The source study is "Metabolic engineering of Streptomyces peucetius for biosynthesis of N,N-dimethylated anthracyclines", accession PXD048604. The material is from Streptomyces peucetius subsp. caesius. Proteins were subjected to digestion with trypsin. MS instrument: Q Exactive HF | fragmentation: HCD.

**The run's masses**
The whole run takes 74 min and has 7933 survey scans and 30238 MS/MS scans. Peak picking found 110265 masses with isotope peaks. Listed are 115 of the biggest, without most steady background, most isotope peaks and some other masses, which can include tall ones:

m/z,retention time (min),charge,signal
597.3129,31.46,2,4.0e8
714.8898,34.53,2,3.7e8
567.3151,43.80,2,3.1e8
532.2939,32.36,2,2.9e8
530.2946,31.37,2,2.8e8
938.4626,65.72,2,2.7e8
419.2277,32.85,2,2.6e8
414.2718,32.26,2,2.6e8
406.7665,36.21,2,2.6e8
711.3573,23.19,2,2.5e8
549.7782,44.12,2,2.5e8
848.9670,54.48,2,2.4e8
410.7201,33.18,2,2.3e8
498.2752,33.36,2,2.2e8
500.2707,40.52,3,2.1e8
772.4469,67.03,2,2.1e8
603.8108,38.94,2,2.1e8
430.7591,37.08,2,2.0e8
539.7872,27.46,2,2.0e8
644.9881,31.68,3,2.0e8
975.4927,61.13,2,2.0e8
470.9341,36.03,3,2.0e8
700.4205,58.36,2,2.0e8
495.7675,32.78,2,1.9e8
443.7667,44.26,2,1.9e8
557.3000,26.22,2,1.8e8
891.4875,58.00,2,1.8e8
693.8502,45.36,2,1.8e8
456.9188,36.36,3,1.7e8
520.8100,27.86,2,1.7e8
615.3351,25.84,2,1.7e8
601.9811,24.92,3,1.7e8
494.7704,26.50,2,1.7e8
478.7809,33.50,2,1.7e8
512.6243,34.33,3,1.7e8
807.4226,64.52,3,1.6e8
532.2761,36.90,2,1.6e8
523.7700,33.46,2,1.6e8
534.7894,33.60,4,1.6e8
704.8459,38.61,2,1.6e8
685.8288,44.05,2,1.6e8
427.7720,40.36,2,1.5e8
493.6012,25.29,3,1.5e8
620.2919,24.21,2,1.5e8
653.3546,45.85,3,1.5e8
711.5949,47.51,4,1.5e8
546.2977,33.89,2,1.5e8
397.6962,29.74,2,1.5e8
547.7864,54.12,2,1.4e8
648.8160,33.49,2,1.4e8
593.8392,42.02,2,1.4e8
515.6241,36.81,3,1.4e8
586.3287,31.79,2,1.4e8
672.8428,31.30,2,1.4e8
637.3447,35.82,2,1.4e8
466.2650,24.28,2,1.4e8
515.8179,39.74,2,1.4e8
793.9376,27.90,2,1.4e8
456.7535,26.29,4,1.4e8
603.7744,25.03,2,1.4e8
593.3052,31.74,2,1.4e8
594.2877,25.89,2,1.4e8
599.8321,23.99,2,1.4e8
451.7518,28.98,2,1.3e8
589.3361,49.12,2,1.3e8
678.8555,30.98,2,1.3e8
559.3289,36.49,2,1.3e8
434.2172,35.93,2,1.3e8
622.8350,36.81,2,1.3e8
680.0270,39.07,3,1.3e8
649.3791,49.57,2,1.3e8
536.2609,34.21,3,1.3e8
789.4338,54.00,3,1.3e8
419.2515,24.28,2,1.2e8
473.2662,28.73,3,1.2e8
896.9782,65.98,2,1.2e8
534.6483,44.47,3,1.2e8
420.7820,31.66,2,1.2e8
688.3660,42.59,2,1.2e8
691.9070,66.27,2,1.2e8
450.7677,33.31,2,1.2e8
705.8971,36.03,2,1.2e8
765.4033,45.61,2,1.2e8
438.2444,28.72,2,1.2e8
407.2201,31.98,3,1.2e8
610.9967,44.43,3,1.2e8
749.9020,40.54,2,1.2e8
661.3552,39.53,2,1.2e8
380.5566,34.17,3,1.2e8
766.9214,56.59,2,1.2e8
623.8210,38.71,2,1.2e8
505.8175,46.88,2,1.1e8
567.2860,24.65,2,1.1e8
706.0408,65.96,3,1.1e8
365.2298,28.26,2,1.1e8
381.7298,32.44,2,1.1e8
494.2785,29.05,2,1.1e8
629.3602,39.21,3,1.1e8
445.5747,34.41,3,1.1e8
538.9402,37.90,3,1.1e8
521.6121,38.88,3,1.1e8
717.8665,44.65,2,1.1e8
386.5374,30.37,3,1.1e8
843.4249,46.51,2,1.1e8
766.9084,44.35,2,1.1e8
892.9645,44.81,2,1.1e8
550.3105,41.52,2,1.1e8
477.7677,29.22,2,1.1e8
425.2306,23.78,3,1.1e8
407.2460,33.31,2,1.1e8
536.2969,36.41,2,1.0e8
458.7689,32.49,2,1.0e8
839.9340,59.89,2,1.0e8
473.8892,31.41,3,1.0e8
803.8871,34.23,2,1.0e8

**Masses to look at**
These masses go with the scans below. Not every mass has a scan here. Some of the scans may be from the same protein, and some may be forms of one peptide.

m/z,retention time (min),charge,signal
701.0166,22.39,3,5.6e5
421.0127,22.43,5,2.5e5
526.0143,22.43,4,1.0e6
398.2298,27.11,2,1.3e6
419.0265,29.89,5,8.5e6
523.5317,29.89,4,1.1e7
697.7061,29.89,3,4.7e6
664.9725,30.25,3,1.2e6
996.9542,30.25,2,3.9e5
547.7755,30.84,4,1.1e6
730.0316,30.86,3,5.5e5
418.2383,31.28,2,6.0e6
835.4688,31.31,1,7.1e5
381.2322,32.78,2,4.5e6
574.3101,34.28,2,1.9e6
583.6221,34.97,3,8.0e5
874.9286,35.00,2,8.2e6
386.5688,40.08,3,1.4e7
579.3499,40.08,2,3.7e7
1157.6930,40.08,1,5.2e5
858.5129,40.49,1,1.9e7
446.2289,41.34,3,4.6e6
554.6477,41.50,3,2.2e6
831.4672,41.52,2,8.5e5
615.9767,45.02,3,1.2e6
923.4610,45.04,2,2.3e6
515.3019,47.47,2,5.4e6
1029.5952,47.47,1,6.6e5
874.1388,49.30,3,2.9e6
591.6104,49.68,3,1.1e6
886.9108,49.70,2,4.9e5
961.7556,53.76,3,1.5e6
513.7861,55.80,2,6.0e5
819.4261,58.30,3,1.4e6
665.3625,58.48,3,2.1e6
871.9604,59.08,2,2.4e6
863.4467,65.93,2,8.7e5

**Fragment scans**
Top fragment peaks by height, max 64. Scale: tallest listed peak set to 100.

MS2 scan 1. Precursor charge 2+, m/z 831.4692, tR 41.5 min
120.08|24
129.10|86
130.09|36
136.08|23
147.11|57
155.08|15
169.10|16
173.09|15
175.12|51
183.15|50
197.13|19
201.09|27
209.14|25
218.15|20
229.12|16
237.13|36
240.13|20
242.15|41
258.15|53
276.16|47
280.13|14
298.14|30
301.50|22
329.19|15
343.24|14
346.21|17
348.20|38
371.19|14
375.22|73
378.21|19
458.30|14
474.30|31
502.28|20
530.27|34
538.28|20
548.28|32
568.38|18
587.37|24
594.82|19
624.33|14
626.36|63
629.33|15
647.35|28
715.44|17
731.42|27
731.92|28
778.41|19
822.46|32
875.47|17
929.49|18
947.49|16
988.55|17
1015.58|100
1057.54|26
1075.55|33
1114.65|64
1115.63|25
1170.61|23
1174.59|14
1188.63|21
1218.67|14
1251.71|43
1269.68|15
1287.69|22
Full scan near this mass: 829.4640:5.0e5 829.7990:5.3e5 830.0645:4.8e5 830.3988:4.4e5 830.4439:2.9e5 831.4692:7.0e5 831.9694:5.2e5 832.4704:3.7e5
What it could be: {"EAPIHVSNVQLVVEK": "99%"}
From: Large ribosomal subunit protein uL24 (rplX, A0ABY6IDG6)
Fragment annotation: {"147.11": "y1", "276.16": "y2", "375.22": "y3", "474.30": "y4", "587.37": "y5", "715.44": "y6", "1015.58": "y9", "1114.65": "y10", "1251.71": "y11", "626.36": "y11++", "731.42": "y13++", "201.09": "b2", "298.14": "b3", "548.28": "b5", "647.35": "b6", "947.49": "b9", "1075.55": "b10", "538.28": "b10++", "1188.63": "b11", "594.82": "b11++", "1287.69": "b12", "129.10": "y1-H2O", "130.09": "y1-NH3", "258.15": "y2-H2O", "280.13": "b3-H2O", "530.27": "b5-H2O", "629.33": "b6-H2O", "929.49": "b9-H2O", "1057.54": "b10-H2O", "1170.61": "b11-H2O", "1269.68": "b12-H2O", "173.09": "a2", "822.46": "prec-H2O++", "169.10": "internal-AP", "209.14": "internal-HV-CO", "229.12": "internal-VE", "237.13": "internal-HV", "242.15": "internal-QL", "348.20": "internal-PIH", "731.92": "y13++ iso1"}

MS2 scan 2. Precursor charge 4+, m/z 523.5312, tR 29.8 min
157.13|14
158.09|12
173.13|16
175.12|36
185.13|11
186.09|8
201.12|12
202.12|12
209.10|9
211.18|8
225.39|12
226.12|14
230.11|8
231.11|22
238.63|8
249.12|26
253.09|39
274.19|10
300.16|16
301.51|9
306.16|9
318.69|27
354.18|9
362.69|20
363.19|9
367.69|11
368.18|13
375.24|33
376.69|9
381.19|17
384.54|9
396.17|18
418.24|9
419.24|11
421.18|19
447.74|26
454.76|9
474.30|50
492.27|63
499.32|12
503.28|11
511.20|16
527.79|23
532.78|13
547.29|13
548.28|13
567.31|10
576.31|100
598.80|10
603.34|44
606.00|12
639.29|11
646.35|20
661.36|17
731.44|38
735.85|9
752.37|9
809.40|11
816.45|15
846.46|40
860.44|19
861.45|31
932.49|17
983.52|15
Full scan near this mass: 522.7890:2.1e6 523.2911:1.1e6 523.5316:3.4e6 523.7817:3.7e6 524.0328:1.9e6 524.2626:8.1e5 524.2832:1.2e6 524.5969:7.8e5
What it could be: {"EFHDKLGLPAHDKEVTVR": "99%"}
Fragment annotation: {"175.12": "y1", "274.19": "y2", "375.24": "y3", "474.30": "y4", "603.34": "y5", "731.44": "y6", "846.46": "y7", "983.52": "y8", "492.27": "y8++", "527.79": "y9++", "576.31": "y10++", "384.54": "y10+++", "661.36": "y12++", "809.40": "b14++", "158.09": "y1-NH3", "567.31": "y10-H2O++", "396.17": "b3-H2O", "511.20": "b4-H2O", "639.29": "b5-H2O", "752.37": "b6-H2O", "376.69": "b6-H2O++", "249.12": "a2", "173.13": "internal-VT-CO", "201.12": "internal-VT", "209.10": "internal-AH", "253.09": "internal-HD", "306.16": "internal-PAH", "381.19": "internal-HDK", "419.24": "internal-LPAH", "421.18": "internal-PAHD"}

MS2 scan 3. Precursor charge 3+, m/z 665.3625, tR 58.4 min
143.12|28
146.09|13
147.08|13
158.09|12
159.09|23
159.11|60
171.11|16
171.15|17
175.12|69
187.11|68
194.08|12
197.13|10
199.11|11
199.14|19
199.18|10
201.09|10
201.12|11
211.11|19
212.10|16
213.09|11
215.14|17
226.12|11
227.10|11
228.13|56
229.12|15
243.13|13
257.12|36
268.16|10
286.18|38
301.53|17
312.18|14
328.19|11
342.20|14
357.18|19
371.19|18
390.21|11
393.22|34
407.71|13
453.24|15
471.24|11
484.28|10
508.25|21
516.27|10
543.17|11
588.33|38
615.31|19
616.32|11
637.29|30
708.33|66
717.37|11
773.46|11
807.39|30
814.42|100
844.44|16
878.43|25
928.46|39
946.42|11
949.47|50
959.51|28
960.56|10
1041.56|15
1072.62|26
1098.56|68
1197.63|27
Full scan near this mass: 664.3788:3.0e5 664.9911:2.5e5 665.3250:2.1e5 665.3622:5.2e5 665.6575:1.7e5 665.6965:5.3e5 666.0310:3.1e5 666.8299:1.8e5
What it could be: {"VQELLDVVGLNPEYIHR": "99%"}
Fragment annotation: {"175.12": "y1", "312.18": "y2", "588.33": "y4", "717.37": "y5", "814.42": "y6", "407.71": "y6++", "928.46": "y7", "1041.56": "y8", "1098.56": "y9", "1197.63": "y10", "228.13": "b2", "357.18": "b3", "158.09": "y1-NH3", "211.11": "b2-NH3", "453.24": "b4-NH3", "328.19": "internal-LDV", "342.20": "internal-LLD", "371.19": "internal-QEL"}

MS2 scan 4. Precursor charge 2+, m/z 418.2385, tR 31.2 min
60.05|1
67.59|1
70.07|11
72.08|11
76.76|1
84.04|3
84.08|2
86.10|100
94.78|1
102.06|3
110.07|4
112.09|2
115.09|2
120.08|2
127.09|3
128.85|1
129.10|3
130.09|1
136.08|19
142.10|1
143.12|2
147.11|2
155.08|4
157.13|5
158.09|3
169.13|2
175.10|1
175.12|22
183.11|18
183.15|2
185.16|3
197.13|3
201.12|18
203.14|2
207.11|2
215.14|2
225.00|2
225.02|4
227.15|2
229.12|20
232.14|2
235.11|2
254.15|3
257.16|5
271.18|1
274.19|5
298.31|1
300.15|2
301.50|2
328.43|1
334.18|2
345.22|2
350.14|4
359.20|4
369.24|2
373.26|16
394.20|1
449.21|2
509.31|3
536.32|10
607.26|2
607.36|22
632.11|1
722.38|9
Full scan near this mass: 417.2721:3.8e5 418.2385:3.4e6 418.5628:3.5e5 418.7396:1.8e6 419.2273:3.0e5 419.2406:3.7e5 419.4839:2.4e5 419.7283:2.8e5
What it could be: {"LDAYVVR": "99%"}
From: CTP synthase (pyrG, A0ABY6I309)
Fragment annotation: {"175.12": "y1", "274.19": "y2", "373.26": "y3", "536.32": "y4", "607.36": "y5", "722.38": "y6", "229.12": "b2", "300.15": "b3", "158.09": "y1-NH3", "257.16": "y2-NH3", "201.12": "a2", "207.11": "internal-AY-CO", "235.11": "internal-AY", "334.18": "internal-AYV", "350.14": "internal-DAY", "449.21": "internal-DAYV", "72.08": "imm. V", "86.10": "imm. L/I", "112.09": "imm. R-NH3", "136.08": "imm. Y"}

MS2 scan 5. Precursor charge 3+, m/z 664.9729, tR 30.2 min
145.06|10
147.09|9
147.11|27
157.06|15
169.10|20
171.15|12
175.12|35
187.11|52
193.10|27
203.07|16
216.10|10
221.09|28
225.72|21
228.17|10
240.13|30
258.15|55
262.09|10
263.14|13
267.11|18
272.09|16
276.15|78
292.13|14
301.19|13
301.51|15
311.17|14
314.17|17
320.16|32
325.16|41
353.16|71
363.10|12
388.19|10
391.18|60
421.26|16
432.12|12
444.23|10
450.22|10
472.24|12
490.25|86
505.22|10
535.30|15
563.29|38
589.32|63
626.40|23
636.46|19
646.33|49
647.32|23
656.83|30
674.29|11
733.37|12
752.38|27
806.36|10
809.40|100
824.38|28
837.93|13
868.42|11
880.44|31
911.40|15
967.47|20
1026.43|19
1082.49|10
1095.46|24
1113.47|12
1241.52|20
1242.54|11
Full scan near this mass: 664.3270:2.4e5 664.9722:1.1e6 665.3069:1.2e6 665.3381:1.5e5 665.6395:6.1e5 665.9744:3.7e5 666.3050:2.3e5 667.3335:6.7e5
What it could be: {"SGAHPLTC[Carbamidomethyl]SDSAGYVVDEK": "99%"}
From: Glutamate dehydrogenase (gdhA, A0ABY6IDF0)
Fragment annotation: {"147.11": "y1", "276.15": "y2", "391.18": "y3", "490.25": "y4", "589.32": "y5", "752.38": "y6", "809.40": "y7", "880.44": "y8", "967.47": "y9", "1082.49": "y10", "145.06": "b2", "216.10": "b3", "353.16": "b4", "450.22": "b5", "563.29": "b6", "824.38": "b8", "911.40": "b9", "1026.43": "b10", "1113.47": "b11", "1241.52": "b13", "258.15": "y2-H2O", "472.24": "y4-H2O", "646.33": "b7-H2O", "806.36": "b8-H2O", "1095.46": "b11-H2O", "325.16": "a4", "193.10": "internal-GY-CO", "203.07": "internal-SD", "221.09": "internal-GY", "262.09": "internal-TC[Carbamidomethyl]", "263.14": "internal-YV", "292.13": "internal-AGY", "314.17": "internal-VVD", "320.16": "internal-GYV", "363.10": "internal-C[Carbamidomethyl]SD", "674.29": "internal-PLTC[Carbamidomethyl]SD"}

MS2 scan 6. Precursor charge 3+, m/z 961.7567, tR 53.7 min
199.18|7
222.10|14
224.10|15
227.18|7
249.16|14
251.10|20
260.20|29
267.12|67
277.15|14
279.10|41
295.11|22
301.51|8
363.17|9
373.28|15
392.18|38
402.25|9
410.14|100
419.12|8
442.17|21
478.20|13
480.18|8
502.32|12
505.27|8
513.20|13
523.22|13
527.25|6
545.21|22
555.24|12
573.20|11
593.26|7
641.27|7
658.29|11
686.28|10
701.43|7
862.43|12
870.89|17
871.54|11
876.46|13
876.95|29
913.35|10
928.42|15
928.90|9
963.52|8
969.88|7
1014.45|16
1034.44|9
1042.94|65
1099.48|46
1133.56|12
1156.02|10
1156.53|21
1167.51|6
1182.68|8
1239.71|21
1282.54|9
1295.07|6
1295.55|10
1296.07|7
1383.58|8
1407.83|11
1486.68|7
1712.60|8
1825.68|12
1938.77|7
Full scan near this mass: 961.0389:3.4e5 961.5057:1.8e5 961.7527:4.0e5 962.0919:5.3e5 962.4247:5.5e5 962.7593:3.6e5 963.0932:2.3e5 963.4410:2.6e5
What it could be: {"MYDYLLGGDDNYQSDRDAC[Carbamidomethyl]EELLK": "99%"}
Fragment annotation: {"260.20": "y2", "373.28": "y3", "502.32": "y4", "862.43": "y7", "1133.56": "y9", "870.89": "y14++", "928.42": "y15++", "1014.45": "y17++", "1042.94": "y18++", "1099.48": "y19++", "1156.02": "y20++", "1295.07": "y22++", "295.11": "b2", "410.14": "b3", "573.20": "b4", "686.28": "b5", "1034.44": "y18-NH3++", "267.12": "a2", "545.21": "a4", "658.29": "a5", "199.18": "internal-LL-CO", "227.18": "internal-LL", "249.16": "internal-YL-CO", "251.10": "internal-YD-CO", "277.15": "internal-YL", "279.10": "internal-YD", "392.18": "internal-DYL", "419.12": "internal-C[Carbamidomethyl]EE", "505.27": "internal-DYLL", "555.24": "internal-YDYL", "1156.53": "y20++ iso1"}

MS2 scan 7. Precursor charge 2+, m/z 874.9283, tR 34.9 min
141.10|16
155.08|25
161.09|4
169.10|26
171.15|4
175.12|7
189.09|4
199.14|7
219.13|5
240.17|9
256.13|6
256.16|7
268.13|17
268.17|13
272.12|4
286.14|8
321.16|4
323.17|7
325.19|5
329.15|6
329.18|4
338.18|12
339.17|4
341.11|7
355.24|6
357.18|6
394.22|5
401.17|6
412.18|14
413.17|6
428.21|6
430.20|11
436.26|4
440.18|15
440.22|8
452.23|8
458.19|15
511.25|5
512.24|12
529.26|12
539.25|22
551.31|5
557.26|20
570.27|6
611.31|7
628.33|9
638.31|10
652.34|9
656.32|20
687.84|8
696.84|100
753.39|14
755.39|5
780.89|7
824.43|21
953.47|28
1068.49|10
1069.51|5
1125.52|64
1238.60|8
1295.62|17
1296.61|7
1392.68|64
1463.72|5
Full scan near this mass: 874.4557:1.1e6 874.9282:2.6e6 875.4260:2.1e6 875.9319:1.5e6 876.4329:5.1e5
What it could be: {"TSPAPGIGDEATTVNYR": "99%"}
Fragment annotation: {"175.12": "y1", "338.18": "y2", "452.23": "y3", "652.34": "y5", "753.39": "y6", "824.43": "y7", "953.47": "y8", "1068.49": "y9", "1125.52": "y10", "1238.60": "y11", "1295.62": "y12", "1392.68": "y13", "696.84": "y13++", "1463.72": "y14", "780.89": "y15++", "189.09": "b2", "286.14": "b3", "357.18": "b4", "511.25": "b6", "321.16": "y2-NH3", "687.84": "y13-H2O++", "268.13": "b3-H2O", "339.17": "b4-H2O", "161.09": "a2", "329.18": "a4", "141.10": "internal-PA-CO", "155.08": "internal-PG", "169.10": "internal-PA", "268.17": "internal-PGI", "323.17": "internal-PAPG", "325.19": "internal-PGIG", "436.26": "internal-PAPGI"}

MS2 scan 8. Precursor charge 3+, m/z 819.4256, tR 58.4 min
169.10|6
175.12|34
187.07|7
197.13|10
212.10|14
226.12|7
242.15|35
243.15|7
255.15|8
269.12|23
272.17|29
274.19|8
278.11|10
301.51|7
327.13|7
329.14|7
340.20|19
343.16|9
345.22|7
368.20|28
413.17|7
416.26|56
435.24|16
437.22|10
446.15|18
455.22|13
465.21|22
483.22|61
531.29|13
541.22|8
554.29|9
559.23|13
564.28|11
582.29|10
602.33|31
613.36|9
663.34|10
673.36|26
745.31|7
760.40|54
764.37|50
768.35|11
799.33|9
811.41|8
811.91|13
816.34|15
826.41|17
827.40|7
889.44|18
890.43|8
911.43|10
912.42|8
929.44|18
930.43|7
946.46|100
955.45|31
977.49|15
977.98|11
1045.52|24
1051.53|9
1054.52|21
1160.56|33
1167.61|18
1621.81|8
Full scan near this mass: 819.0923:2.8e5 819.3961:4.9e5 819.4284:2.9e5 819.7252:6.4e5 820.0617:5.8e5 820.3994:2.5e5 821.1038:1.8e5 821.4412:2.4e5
What it could be: {"AGILFSGTSPDNKLVEYVEYPR isolated at M+1": "99%"}
From: CTP synthase (pyrG, A0ABY6I309)
Fragment annotation: {"175.12": "y1", "272.17": "y2", "435.24": "y3", "564.28": "y4", "663.34": "y5", "826.41": "y6", "955.45": "y7", "1054.52": "y8", "1167.61": "y9", "1621.81": "y13", "811.41": "y13++", "977.49": "y17++", "242.15": "b3", "1160.56": "b12", "255.15": "y2-NH3", "327.13": "internal-PDN", "343.16": "internal-GTSP", "455.22": "internal-PDNK", "811.91": "y13++ iso1"}

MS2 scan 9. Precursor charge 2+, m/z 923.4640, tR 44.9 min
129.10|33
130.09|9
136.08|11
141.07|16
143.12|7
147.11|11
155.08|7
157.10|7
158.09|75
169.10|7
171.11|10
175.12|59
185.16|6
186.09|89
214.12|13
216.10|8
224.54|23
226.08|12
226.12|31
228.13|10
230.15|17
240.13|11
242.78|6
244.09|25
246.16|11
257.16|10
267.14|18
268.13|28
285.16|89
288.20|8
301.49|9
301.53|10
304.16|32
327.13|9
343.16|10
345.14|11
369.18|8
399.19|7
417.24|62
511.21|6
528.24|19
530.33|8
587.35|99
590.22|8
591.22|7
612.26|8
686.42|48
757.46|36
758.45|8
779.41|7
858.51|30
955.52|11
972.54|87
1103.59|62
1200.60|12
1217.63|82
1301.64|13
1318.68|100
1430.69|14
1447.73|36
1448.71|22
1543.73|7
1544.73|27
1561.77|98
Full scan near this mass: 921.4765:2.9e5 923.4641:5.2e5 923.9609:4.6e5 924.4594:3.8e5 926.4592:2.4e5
What it could be: {"NAVNETNMNTAVGIIER": "99%"}
Fragment annotation: {"175.12": "y1", "304.16": "y2", "417.24": "y3", "530.33": "y4", "587.35": "y5", "686.42": "y6", "757.46": "y7", "858.51": "y8", "972.54": "y9", "1103.59": "y10", "1217.63": "y11", "1318.68": "y12", "1447.73": "y13", "1561.77": "y14", "186.09": "b2", "285.16": "b3", "399.19": "b4", "528.24": "b5", "955.52": "y9-NH3", "1200.60": "y11-NH3", "1301.64": "y12-NH3", "1430.69": "y13-NH3", "1544.73": "y14-NH3", "267.14": "b3-H2O", "268.13": "b3-NH3", "511.21": "b5-NH3", "612.26": "b6-NH3", "158.09": "a2", "257.16": "a3", "129.10": "internal-VG-CO", "143.12": "internal-AV-CO", "157.10": "internal-VG", "171.11": "internal-AV", "214.12": "internal-VN", "216.10": "internal-TN", "226.08": "internal-NE-H2O", "228.13": "internal-AVG", "244.09": "internal-NE", "327.13": "internal-NET-H2O", "343.16": "internal-VNE", "345.14": "internal-NET"}

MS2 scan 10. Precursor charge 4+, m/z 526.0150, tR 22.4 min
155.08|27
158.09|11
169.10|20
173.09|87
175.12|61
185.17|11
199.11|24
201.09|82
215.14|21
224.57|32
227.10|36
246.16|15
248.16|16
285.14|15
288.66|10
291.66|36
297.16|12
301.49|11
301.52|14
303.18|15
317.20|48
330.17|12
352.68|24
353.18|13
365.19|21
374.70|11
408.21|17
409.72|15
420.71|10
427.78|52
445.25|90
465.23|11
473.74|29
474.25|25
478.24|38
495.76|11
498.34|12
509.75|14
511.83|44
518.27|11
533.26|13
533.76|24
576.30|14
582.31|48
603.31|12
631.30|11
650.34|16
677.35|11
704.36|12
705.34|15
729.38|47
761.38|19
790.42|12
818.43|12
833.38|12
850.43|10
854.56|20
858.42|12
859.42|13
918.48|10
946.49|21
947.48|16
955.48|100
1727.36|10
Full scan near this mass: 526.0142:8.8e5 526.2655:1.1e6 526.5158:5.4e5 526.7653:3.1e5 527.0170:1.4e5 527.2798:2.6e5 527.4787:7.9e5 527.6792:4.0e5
What it could be: {"AELEHRNPAQPEFHQAAR": "99%"}
From: Glutamate dehydrogenase (gdhA, A0ABY6IDF0)
Fragment annotation: {"175.12": "y1", "246.16": "y2", "317.20": "y3", "445.25": "y4", "582.31": "y5", "291.66": "y5++", "729.38": "y6", "365.19": "y6++", "858.42": "y7", "955.48": "y8", "478.24": "y8++", "761.38": "y13++", "201.09": "b2", "850.43": "b7", "947.48": "b8", "474.25": "b8++", "509.75": "b9++", "158.09": "y1-NH3", "420.71": "y7-H2O++", "533.26": "y9-H2O++", "533.76": "y9-NH3++", "833.38": "b7-NH3", "465.23": "b8-H2O++", "173.09": "a2", "169.10": "internal-PA", "199.11": "internal-PE-CO", "227.10": "internal-PE", "285.14": "internal-FH", "408.21": "internal-HRN", "859.42": "y7 iso1"}

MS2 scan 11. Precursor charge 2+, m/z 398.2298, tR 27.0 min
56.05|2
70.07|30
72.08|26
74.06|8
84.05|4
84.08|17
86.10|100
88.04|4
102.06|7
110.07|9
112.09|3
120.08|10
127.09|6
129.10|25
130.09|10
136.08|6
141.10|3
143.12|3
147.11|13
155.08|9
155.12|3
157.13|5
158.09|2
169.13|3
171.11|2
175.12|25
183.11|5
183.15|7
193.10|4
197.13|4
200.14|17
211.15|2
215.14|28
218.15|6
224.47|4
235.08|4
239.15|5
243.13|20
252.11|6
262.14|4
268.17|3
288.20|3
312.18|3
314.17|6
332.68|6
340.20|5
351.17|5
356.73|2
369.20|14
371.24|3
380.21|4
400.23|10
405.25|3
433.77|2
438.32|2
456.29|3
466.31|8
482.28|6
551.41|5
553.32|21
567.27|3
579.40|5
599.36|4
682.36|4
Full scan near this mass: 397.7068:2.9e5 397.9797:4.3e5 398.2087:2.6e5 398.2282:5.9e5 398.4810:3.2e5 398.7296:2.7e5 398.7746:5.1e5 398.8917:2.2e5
What it could be: {"LEALGHR": "98%"}
From: Glutathione hydrolase proenzyme (ggt, A0ABY6IEI4)
Fragment annotation: {"175.12": "y1", "312.18": "y2", "369.20": "y3", "482.28": "y4", "553.32": "y5", "682.36": "y6", "243.13": "b2", "314.17": "b3", "158.09": "y1-NH3", "332.68": "y6-H2O++", "215.14": "a2", "143.12": "internal-LG-CO", "171.11": "internal-LG", "84.05": "imm. E-H2O", "86.10": "imm. L/I", "102.06": "imm. E", "110.07": "imm. H", "112.09": "imm. R-NH3"}

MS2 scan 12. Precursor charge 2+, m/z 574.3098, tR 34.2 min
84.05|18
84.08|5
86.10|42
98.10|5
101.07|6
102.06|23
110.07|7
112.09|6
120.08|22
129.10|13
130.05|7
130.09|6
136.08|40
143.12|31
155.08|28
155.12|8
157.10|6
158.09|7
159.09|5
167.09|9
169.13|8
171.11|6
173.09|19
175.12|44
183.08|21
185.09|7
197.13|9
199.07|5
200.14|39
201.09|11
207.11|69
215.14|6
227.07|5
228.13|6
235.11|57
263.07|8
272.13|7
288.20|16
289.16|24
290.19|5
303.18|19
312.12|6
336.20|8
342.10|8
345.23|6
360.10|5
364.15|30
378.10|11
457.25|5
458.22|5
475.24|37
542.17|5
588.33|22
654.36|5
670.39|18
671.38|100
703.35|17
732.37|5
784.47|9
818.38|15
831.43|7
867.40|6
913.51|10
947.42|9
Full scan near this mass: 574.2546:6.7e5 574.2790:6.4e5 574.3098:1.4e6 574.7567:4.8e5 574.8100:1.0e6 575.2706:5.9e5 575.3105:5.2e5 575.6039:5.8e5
What it could be: {"AYEIPVTQAR": "90%"}
From: Antitoxin (OGH68_04750, A0ABY6I1K2)
Fragment annotation: {"175.12": "y1", "671.38": "y6", "336.20": "y6++", "784.47": "y7", "913.51": "y8", "235.11": "b2", "364.15": "b3", "158.09": "y1-NH3", "457.25": "y4-H2O", "654.36": "y6-NH3", "207.11": "a2", "169.13": "internal-PV-CO", "197.13": "internal-PV", "84.05": "imm. E-H2O", "86.10": "imm. L/I", "101.07": "imm. Q", "102.06": "imm. E", "112.09": "imm. R-NH3", "136.08": "imm. Y"}
Probably mixed in: EAEDDLWNR/2 at m/z 574.26, with b2 201.09, y2 289.16, y3 475.24, y4 588.33, y5 703.35, y6 818.38, y7 947.42

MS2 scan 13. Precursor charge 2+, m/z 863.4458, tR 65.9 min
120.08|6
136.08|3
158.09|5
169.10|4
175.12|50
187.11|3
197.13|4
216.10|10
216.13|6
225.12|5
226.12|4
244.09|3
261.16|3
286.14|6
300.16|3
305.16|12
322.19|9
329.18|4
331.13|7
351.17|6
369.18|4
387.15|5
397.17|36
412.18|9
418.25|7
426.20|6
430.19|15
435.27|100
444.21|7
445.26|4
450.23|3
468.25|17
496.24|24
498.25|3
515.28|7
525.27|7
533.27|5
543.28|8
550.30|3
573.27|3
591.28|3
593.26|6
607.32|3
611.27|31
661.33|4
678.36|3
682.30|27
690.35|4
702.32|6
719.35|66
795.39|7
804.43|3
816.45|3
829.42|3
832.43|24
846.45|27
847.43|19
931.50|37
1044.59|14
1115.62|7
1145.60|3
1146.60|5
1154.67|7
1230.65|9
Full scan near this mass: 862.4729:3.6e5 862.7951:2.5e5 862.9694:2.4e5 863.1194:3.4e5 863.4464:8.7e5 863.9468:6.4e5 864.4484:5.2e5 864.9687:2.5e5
What it could be: {"[Gln->pyro-Glu]-QLGDVDAIVIPGGFGER": "99%"}
From: CTP synthase (pyrG, A0ABY6I309)
Fragment annotation: {"175.12": "y1", "719.35": "y7", "832.43": "y8", "931.50": "y9", "1044.59": "y10", "1115.62": "y11", "1230.65": "y12", "225.12": "b2", "397.17": "b4", "496.24": "b5", "611.27": "b6", "682.30": "b7", "795.39": "b8", "158.09": "y1-NH3", "702.32": "y7-NH3", "607.32": "y12-NH3++", "593.26": "b6-H2O", "197.13": "a2", "468.25": "a5", "286.14": "internal-LGD", "300.16": "internal-DAI", "387.15": "internal-GDVD", "120.08": "imm. F"}

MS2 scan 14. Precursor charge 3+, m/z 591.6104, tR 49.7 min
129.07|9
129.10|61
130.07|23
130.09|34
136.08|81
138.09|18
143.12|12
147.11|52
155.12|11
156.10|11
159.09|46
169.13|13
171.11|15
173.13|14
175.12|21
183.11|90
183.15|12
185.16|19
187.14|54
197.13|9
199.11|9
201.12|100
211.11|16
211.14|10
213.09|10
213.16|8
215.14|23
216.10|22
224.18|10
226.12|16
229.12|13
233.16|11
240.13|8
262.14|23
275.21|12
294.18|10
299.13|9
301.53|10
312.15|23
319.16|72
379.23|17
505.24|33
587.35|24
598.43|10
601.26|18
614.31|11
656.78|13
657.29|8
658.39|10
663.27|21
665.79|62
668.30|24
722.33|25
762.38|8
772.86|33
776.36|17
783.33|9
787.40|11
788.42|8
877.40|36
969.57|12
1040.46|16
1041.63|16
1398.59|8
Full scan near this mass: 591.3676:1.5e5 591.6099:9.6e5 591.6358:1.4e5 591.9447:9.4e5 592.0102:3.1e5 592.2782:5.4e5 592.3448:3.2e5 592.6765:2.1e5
What it could be: {"EVTLERFDDYWGDK": "99%"}
Fragment annotation: {"147.11": "y1", "262.14": "y2", "319.16": "y3", "505.24": "y4", "668.30": "y5", "783.33": "y6", "601.26": "y9++", "665.79": "y10++", "722.33": "y11++", "772.86": "y12++", "229.12": "b2", "129.10": "y1-H2O", "130.09": "y1-NH3", "656.78": "y10-H2O++", "211.11": "b2-H2O", "312.15": "b3-H2O", "201.12": "a2", "187.14": "internal-TL-CO", "197.13": "internal-TL-H2O", "215.14": "internal-TL", "136.08": "imm. Y", "159.09": "imm. W"}

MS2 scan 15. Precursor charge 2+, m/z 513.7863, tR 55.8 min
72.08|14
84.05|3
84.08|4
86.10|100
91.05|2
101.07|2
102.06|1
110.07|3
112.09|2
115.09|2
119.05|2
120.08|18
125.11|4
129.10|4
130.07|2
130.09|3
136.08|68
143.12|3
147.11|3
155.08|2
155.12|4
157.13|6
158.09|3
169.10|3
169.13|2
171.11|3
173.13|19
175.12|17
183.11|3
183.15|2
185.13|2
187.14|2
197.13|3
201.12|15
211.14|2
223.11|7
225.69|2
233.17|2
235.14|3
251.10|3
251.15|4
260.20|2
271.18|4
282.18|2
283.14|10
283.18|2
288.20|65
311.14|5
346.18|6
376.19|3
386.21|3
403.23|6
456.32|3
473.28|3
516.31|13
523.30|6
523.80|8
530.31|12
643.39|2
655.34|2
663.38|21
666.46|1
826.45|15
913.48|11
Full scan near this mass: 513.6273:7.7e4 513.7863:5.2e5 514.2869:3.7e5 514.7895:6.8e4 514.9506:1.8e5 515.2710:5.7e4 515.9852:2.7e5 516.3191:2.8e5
What it could be: {"LSYFLDLR": "99%"}
From: Phosphopantetheine-binding protein (OGH68_34515, A0ABY6IK46)
Fragment annotation: {"175.12": "y1", "288.20": "y2", "403.23": "y3", "516.31": "y4", "663.38": "y5", "826.45": "y6", "913.48": "y7", "201.12": "b2", "158.09": "y1-NH3", "271.18": "y2-NH3", "386.21": "y3-NH3", "183.11": "b2-H2O", "346.18": "b3-H2O", "173.13": "a2", "223.11": "internal-SY-CO", "251.10": "internal-SY", "283.14": "internal-YF-CO", "311.14": "internal-YF", "376.19": "internal-FLD", "86.10": "imm. L/I", "112.09": "imm. R-NH3", "120.08": "imm. F", "136.08": "imm. Y"}

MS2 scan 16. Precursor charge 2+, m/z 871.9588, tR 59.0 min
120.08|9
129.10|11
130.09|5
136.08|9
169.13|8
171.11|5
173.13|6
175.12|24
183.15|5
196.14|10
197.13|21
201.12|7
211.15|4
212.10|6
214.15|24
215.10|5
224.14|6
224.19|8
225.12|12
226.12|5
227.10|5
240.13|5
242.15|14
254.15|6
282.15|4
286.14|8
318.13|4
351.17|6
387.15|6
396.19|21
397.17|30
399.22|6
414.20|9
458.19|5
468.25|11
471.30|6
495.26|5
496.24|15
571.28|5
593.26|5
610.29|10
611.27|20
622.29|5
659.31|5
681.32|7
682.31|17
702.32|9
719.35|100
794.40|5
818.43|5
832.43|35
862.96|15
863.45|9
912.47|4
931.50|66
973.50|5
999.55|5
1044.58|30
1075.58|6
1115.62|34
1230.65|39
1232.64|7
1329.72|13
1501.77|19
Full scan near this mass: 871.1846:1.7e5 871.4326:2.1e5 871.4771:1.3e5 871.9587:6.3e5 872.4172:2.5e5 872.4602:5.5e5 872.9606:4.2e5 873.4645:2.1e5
Against scan 13, this peptide measures about 17.03 Da heavier. The peaks in common include scan 13's y1, y7, y8, y9, y10, y11 and y12. Shifted by that mass: that scan's b2 to 242.15, b4 to 414.20.
What it could be: {"QLGDVDAIVIPGGFGER": "99%"}
From: CTP synthase (pyrG, A0ABY6I309)
Fragment annotation: {"175.12": "y1", "622.29": "y6", "719.35": "y7", "832.43": "y8", "931.50": "y9", "1044.58": "y10", "1115.62": "y11", "1230.65": "y12", "1329.72": "y13", "1501.77": "y15", "242.15": "b2", "414.20": "b4", "702.32": "y7-NH3", "224.14": "b2-H2O", "225.12": "b2-NH3", "282.15": "b3-NH3", "396.19": "b4-H2O", "397.17": "b4-NH3", "495.26": "b5-H2O", "496.24": "b5-NH3", "610.29": "b6-H2O", "611.27": "b6-NH3", "681.32": "b7-H2O", "682.31": "b7-NH3", "794.40": "b8-H2O", "214.15": "a2", "862.96": "prec-H2O++", "863.45": "prec-NH3++", "171.11": "internal-LG", "183.15": "internal-IP-CO", "211.15": "internal-IP", "212.10": "internal-PGG", "215.10": "internal-DV", "286.14": "internal-LGD", "387.15": "internal-GDVD", "399.22": "internal-VDAI", "120.08": "imm. F"}

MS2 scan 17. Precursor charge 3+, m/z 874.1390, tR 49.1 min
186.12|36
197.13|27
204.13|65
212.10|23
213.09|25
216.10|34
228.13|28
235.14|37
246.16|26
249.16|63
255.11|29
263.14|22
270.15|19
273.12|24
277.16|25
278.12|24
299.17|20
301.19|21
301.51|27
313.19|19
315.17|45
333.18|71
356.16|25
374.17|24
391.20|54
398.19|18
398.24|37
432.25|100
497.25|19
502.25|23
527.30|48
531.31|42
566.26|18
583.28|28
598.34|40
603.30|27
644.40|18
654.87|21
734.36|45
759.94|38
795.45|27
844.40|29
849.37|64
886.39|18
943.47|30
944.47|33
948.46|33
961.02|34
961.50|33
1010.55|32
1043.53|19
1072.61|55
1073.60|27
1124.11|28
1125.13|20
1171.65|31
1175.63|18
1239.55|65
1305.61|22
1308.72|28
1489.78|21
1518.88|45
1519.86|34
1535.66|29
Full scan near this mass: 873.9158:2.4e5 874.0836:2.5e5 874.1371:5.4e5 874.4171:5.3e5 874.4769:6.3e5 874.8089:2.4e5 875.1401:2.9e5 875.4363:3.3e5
What it could be: {"GSQTGGIVTTEAPIHVSNVQLVVEK[Carbamidomethyl]": "70%"}
From: Large ribosomal subunit protein uL24 (rplX, A0ABY6IDG6), if the peptide is right
Fragment annotation: {"204.13": "y1", "333.18": "y2", "432.25": "y3", "531.31": "y4", "644.40": "y5", "1072.61": "y9", "1171.65": "y10", "1308.72": "y11", "654.87": "y11++", "1518.88": "y13", "759.94": "y13++", "795.45": "y14++", "961.02": "y17++", "1010.55": "y18++", "1124.11": "y21++", "273.12": "b3", "374.17": "b4", "186.12": "y1-H2O", "315.17": "y2-H2O", "255.11": "b3-H2O", "356.16": "b4-H2O", "583.28": "b7-H2O", "216.10": "internal-TGG", "228.13": "internal-GGI"}

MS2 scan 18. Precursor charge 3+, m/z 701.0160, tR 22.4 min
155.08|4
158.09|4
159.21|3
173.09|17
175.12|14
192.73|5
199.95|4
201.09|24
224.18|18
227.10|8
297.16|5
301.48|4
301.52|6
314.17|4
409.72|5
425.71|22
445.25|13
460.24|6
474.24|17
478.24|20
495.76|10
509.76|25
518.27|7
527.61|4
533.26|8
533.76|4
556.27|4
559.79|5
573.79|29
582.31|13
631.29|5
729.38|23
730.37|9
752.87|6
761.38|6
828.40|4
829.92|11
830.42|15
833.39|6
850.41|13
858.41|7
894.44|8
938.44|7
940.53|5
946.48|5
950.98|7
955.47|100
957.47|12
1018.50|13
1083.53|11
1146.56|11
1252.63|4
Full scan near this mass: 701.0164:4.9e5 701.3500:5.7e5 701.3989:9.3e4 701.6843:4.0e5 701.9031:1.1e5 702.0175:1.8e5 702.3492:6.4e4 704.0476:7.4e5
The same neutral mass as scan 10, at another charge and at about the same time. Recurring here: scan 10's y1, y4, y5, y6, y7, y8, y8++ and y13++.
What it could be: {"AELEHRNPAQPEFHQAAR": "99%"}
From: Glutamate dehydrogenase (gdhA, A0ABY6IDF0)
Fragment annotation: {"175.12": "y1", "445.25": "y4", "582.31": "y5", "729.38": "y6", "858.41": "y7", "955.47": "y8", "478.24": "y8++", "1083.53": "y9", "761.38": "y13++", "829.92": "y14++", "894.44": "y15++", "950.98": "y16++", "201.09": "b2", "314.17": "b3", "850.41": "b7", "425.71": "b7++", "474.24": "b8++", "1018.50": "b9", "509.76": "b9++", "1146.56": "b10", "573.79": "b10++", "158.09": "y1-NH3", "938.44": "y8-NH3", "533.26": "y9-H2O++", "533.76": "y9-NH3++", "752.87": "y13-NH3++", "833.39": "b7-NH3", "173.09": "a2", "227.10": "internal-PE", "297.16": "internal-PAQ", "830.42": "y14++ iso1"}

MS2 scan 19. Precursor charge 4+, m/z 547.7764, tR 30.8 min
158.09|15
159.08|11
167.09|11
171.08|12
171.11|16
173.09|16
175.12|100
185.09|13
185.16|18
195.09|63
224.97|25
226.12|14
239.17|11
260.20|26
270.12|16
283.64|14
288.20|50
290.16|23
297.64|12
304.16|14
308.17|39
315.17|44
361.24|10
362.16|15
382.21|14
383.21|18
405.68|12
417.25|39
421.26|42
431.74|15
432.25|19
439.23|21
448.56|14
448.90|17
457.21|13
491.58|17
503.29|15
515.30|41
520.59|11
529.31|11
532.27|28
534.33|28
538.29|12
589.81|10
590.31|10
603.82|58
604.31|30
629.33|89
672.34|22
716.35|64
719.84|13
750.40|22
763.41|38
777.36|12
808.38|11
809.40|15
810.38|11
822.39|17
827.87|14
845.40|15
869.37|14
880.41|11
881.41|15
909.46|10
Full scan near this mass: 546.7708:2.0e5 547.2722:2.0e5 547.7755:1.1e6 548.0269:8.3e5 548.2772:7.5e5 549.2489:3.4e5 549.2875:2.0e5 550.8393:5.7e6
What it could be: {"HGILLTDGRNEHESPDELR": "99%"}
Fragment annotation: {"175.12": "y1", "288.20": "y2", "417.25": "y3", "532.27": "y4", "629.33": "y5", "315.17": "y5++", "716.35": "y6", "845.40": "y7", "719.84": "y12++", "777.36": "y13++", "827.87": "y14++", "195.09": "b2", "308.17": "b3", "421.26": "b4", "534.33": "b5", "750.40": "b7", "603.82": "b11++", "672.34": "b12++", "448.56": "b12+++", "491.58": "b13+++", "520.59": "b14+++", "158.09": "y1-NH3", "290.16": "b3-H2O", "167.09": "a2", "171.11": "internal-GI", "185.09": "internal-SP", "457.21": "internal-GRNE", "448.90": "b12+++ iso1"}

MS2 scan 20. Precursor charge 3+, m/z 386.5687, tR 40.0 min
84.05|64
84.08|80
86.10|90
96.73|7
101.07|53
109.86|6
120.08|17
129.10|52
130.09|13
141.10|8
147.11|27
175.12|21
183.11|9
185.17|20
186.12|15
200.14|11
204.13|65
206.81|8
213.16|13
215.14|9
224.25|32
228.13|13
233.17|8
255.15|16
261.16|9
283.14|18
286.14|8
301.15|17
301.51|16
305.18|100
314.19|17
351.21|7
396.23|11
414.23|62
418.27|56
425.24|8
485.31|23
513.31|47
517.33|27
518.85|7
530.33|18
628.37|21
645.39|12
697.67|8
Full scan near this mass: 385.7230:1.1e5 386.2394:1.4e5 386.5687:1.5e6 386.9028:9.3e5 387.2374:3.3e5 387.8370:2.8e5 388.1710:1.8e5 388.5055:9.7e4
What it could be: {"KGDLVQVITGK": "99%"}
From: Large ribosomal subunit protein uL24 (rplX, A0ABY6IDG6)
Fragment annotation: {"147.11": "y1", "204.13": "y2", "305.18": "y3", "418.27": "y4", "517.33": "y5", "186.12": "b2", "301.15": "b3", "414.23": "b4", "513.31": "b5", "129.10": "y1-H2O", "130.09": "y1-NH3", "628.37": "y6-NH3", "314.19": "y6-H2O++", "283.14": "b3-H2O", "396.23": "b4-H2O", "485.31": "a5", "185.17": "internal-LV-CO", "200.14": "internal-VQ-CO", "213.16": "internal-LV", "215.14": "internal-IT", "228.13": "internal-VQ", "286.14": "internal-GDL", "84.05": "imm. Q-NH3", "84.08": "imm. K-NH3", "86.10": "imm. L/I", "101.07": "imm. Q"}

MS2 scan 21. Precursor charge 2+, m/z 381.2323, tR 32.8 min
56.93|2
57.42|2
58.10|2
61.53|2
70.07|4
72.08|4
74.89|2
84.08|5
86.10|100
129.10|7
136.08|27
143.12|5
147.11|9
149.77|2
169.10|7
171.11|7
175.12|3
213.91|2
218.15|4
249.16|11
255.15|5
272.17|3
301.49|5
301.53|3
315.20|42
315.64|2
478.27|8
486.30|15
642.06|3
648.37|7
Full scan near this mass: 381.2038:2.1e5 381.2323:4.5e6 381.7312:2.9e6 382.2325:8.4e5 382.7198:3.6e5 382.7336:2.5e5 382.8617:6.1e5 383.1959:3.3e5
What it could be: {"LGLYPAK": "99%"}
From: CTP synthase (pyrG, A0ABY6I309)
Fragment annotation: {"147.11": "y1", "218.15": "y2", "315.20": "y3", "478.27": "y4", "648.37": "y6", "171.11": "b2", "129.10": "y1-H2O", "143.12": "a2", "169.10": "internal-PA", "70.07": "imm. P", "84.08": "imm. K-NH3", "86.10": "imm. L/I", "136.08": "imm. Y"}

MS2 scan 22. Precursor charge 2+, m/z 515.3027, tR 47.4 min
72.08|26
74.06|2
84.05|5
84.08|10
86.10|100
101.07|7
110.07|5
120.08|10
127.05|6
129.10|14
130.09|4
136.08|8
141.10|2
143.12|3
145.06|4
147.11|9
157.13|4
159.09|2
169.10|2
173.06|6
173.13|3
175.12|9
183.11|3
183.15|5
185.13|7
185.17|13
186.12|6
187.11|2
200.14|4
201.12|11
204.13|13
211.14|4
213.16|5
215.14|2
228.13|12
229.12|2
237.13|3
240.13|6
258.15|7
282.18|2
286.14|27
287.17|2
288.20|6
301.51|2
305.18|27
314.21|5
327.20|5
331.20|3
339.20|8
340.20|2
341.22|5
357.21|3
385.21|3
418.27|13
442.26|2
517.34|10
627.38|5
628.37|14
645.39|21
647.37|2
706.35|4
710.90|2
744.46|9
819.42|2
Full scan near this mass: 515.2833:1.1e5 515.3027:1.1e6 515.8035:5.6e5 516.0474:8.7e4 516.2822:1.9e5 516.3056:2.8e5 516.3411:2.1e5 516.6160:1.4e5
Relative to scan 20, this peptide measures about 128.09 Da lighter. Recurring here: that scan's y1, y2, y3, y4 and y5. Moved by the same mass: that scan's b3 to 173.06 (b2 here), b4 to 286.14 (b3 here), b5 to 385.21 (b4 here).
What it could be: {"GDLVQVITGK": "99%"}
From: Large ribosomal subunit protein uL24 (rplX, A0ABY6IDG6)
Fragment annotation: {"147.11": "y1", "204.13": "y2", "305.18": "y3", "418.27": "y4", "517.34": "y5", "645.39": "y6", "744.46": "y7", "173.06": "b2", "286.14": "b3", "385.21": "b4", "129.10": "y1-H2O", "130.09": "y1-NH3", "186.12": "y2-H2O", "187.11": "y2-NH3", "287.17": "y3-H2O", "627.38": "y6-H2O", "628.37": "y6-NH3", "145.06": "a2", "258.15": "a3", "357.21": "a4", "185.17": "internal-LV-CO", "200.14": "internal-VQ-CO", "201.12": "internal-DL-CO", "213.16": "internal-LV", "215.14": "internal-IT", "228.13": "internal-VQ", "229.12": "internal-DL", "314.21": "internal-VIT", "327.20": "internal-VQV", "341.22": "internal-LVQ", "442.26": "internal-QVIT", "72.08": "imm. V", "74.06": "imm. T", "84.05": "imm. Q-NH3", "84.08": "imm. K-NH3", "86.10": "imm. L/I", "101.07": "imm. Q"}

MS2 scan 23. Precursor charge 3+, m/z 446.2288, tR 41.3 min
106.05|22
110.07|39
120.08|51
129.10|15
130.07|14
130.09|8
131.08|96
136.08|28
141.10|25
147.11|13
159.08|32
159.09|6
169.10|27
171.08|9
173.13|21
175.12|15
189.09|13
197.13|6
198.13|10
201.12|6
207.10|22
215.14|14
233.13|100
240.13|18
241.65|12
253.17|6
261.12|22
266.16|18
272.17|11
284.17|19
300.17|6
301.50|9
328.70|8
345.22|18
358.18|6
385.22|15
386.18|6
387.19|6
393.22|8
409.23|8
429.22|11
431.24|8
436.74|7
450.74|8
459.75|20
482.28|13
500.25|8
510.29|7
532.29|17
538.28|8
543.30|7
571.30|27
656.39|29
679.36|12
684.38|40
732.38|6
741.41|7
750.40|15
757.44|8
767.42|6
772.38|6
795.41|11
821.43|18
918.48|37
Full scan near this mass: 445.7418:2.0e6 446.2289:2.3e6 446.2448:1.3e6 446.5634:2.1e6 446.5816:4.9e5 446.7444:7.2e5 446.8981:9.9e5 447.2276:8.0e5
What it could be: unassigned

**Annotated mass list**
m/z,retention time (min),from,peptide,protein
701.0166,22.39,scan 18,AELEHRNPAQPEFHQAAR,gdhA
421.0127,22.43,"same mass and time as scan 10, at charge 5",AELEHRNPAQPEFHQAAR,gdhA
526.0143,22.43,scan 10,AELEHRNPAQPEFHQAAR,gdhA
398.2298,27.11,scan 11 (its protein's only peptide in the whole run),LEALGHR,ggt (rests on one peptide)
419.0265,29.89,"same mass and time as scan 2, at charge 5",EFHDKLGLPAHDKEVTVR,-
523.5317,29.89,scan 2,EFHDKLGLPAHDKEVTVR,-
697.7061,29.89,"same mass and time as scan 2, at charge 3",EFHDKLGLPAHDKEVTVR,-
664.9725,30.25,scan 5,SGAHPLTC[Carbamidomethyl]SDSAGYVVDEK,gdhA
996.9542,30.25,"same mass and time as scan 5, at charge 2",SGAHPLTC[Carbamidomethyl]SDSAGYVVDEK,gdhA
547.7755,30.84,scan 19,HGILLTDGRNEHESPDELR,-
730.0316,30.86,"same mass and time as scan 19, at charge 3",HGILLTDGRNEHESPDELR,-
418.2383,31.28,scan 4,LDAYVVR,pyrG
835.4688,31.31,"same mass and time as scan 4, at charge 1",LDAYVVR,pyrG
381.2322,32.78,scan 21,LGLYPAK,pyrG
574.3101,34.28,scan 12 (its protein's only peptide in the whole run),AYEIPVTQAR,Antitoxin (A0ABY6I1K2) (rests on one peptide)
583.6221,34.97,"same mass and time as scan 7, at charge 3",TSPAPGIGDEATTVNYR,-
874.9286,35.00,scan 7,TSPAPGIGDEATTVNYR,-
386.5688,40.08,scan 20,KGDLVQVITGK,rplX
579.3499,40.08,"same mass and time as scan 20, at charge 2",KGDLVQVITGK,rplX
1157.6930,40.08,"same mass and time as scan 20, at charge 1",KGDLVQVITGK,rplX
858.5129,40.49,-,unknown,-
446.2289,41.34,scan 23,unknown,-
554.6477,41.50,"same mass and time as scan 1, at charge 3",EAPIHVSNVQLVVEK,rplX
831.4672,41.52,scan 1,EAPIHVSNVQLVVEK,rplX
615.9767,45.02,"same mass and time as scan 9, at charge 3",NAVNETNMNTAVGIIER,-
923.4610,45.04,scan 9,NAVNETNMNTAVGIIER,-
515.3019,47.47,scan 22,GDLVQVITGK,rplX
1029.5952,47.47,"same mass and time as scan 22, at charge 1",GDLVQVITGK,rplX
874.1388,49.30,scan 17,GSQTGGIVTTEAPIHVSNVQLVVEK[Carbamidomethyl] (uncertain),"rplX, if the peptide is right"
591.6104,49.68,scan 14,EVTLERFDDYWGDK,-
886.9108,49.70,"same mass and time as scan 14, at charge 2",EVTLERFDDYWGDK,-
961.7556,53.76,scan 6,MYDYLLGGDDNYQSDRDAC[Carbamidomethyl]EELLK,-
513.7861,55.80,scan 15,LSYFLDLR,Phosphopantetheine-binding protein (A0ABY6IK46)
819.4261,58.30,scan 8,AGILFSGTSPDNKLVEYVEYPR isolated at M+1,pyrG
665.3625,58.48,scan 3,VQELLDVVGLNPEYIHR,-
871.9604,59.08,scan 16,QLGDVDAIVIPGGFGER,pyrG
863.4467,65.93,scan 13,[Gln->pyro-Glu]-QLGDVDAIVIPGGFGER,pyrG

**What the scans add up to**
- Scans 1, 20 and 22: 3 peptides of Large ribosomal subunit protein uL24 (rplX, A0ABY6IDG6). These scans cover residues 5-15 and 63-77 of its 107 residues. Scan 17 may belong here too.
- Scans 4, 8, 13, 16 and 21: 4 peptides of CTP synthase (pyrG, A0ABY6I309). These scans cover residues 257-263, 343-359, 438-444 and 483-504 of its 544 residues.
- Scans 5, 10 and 18: 2 peptides of Glutamate dehydrogenase (gdhA, A0ABY6IDF0). These scans cover residues 15-32 and 258-276 of its 451 residues.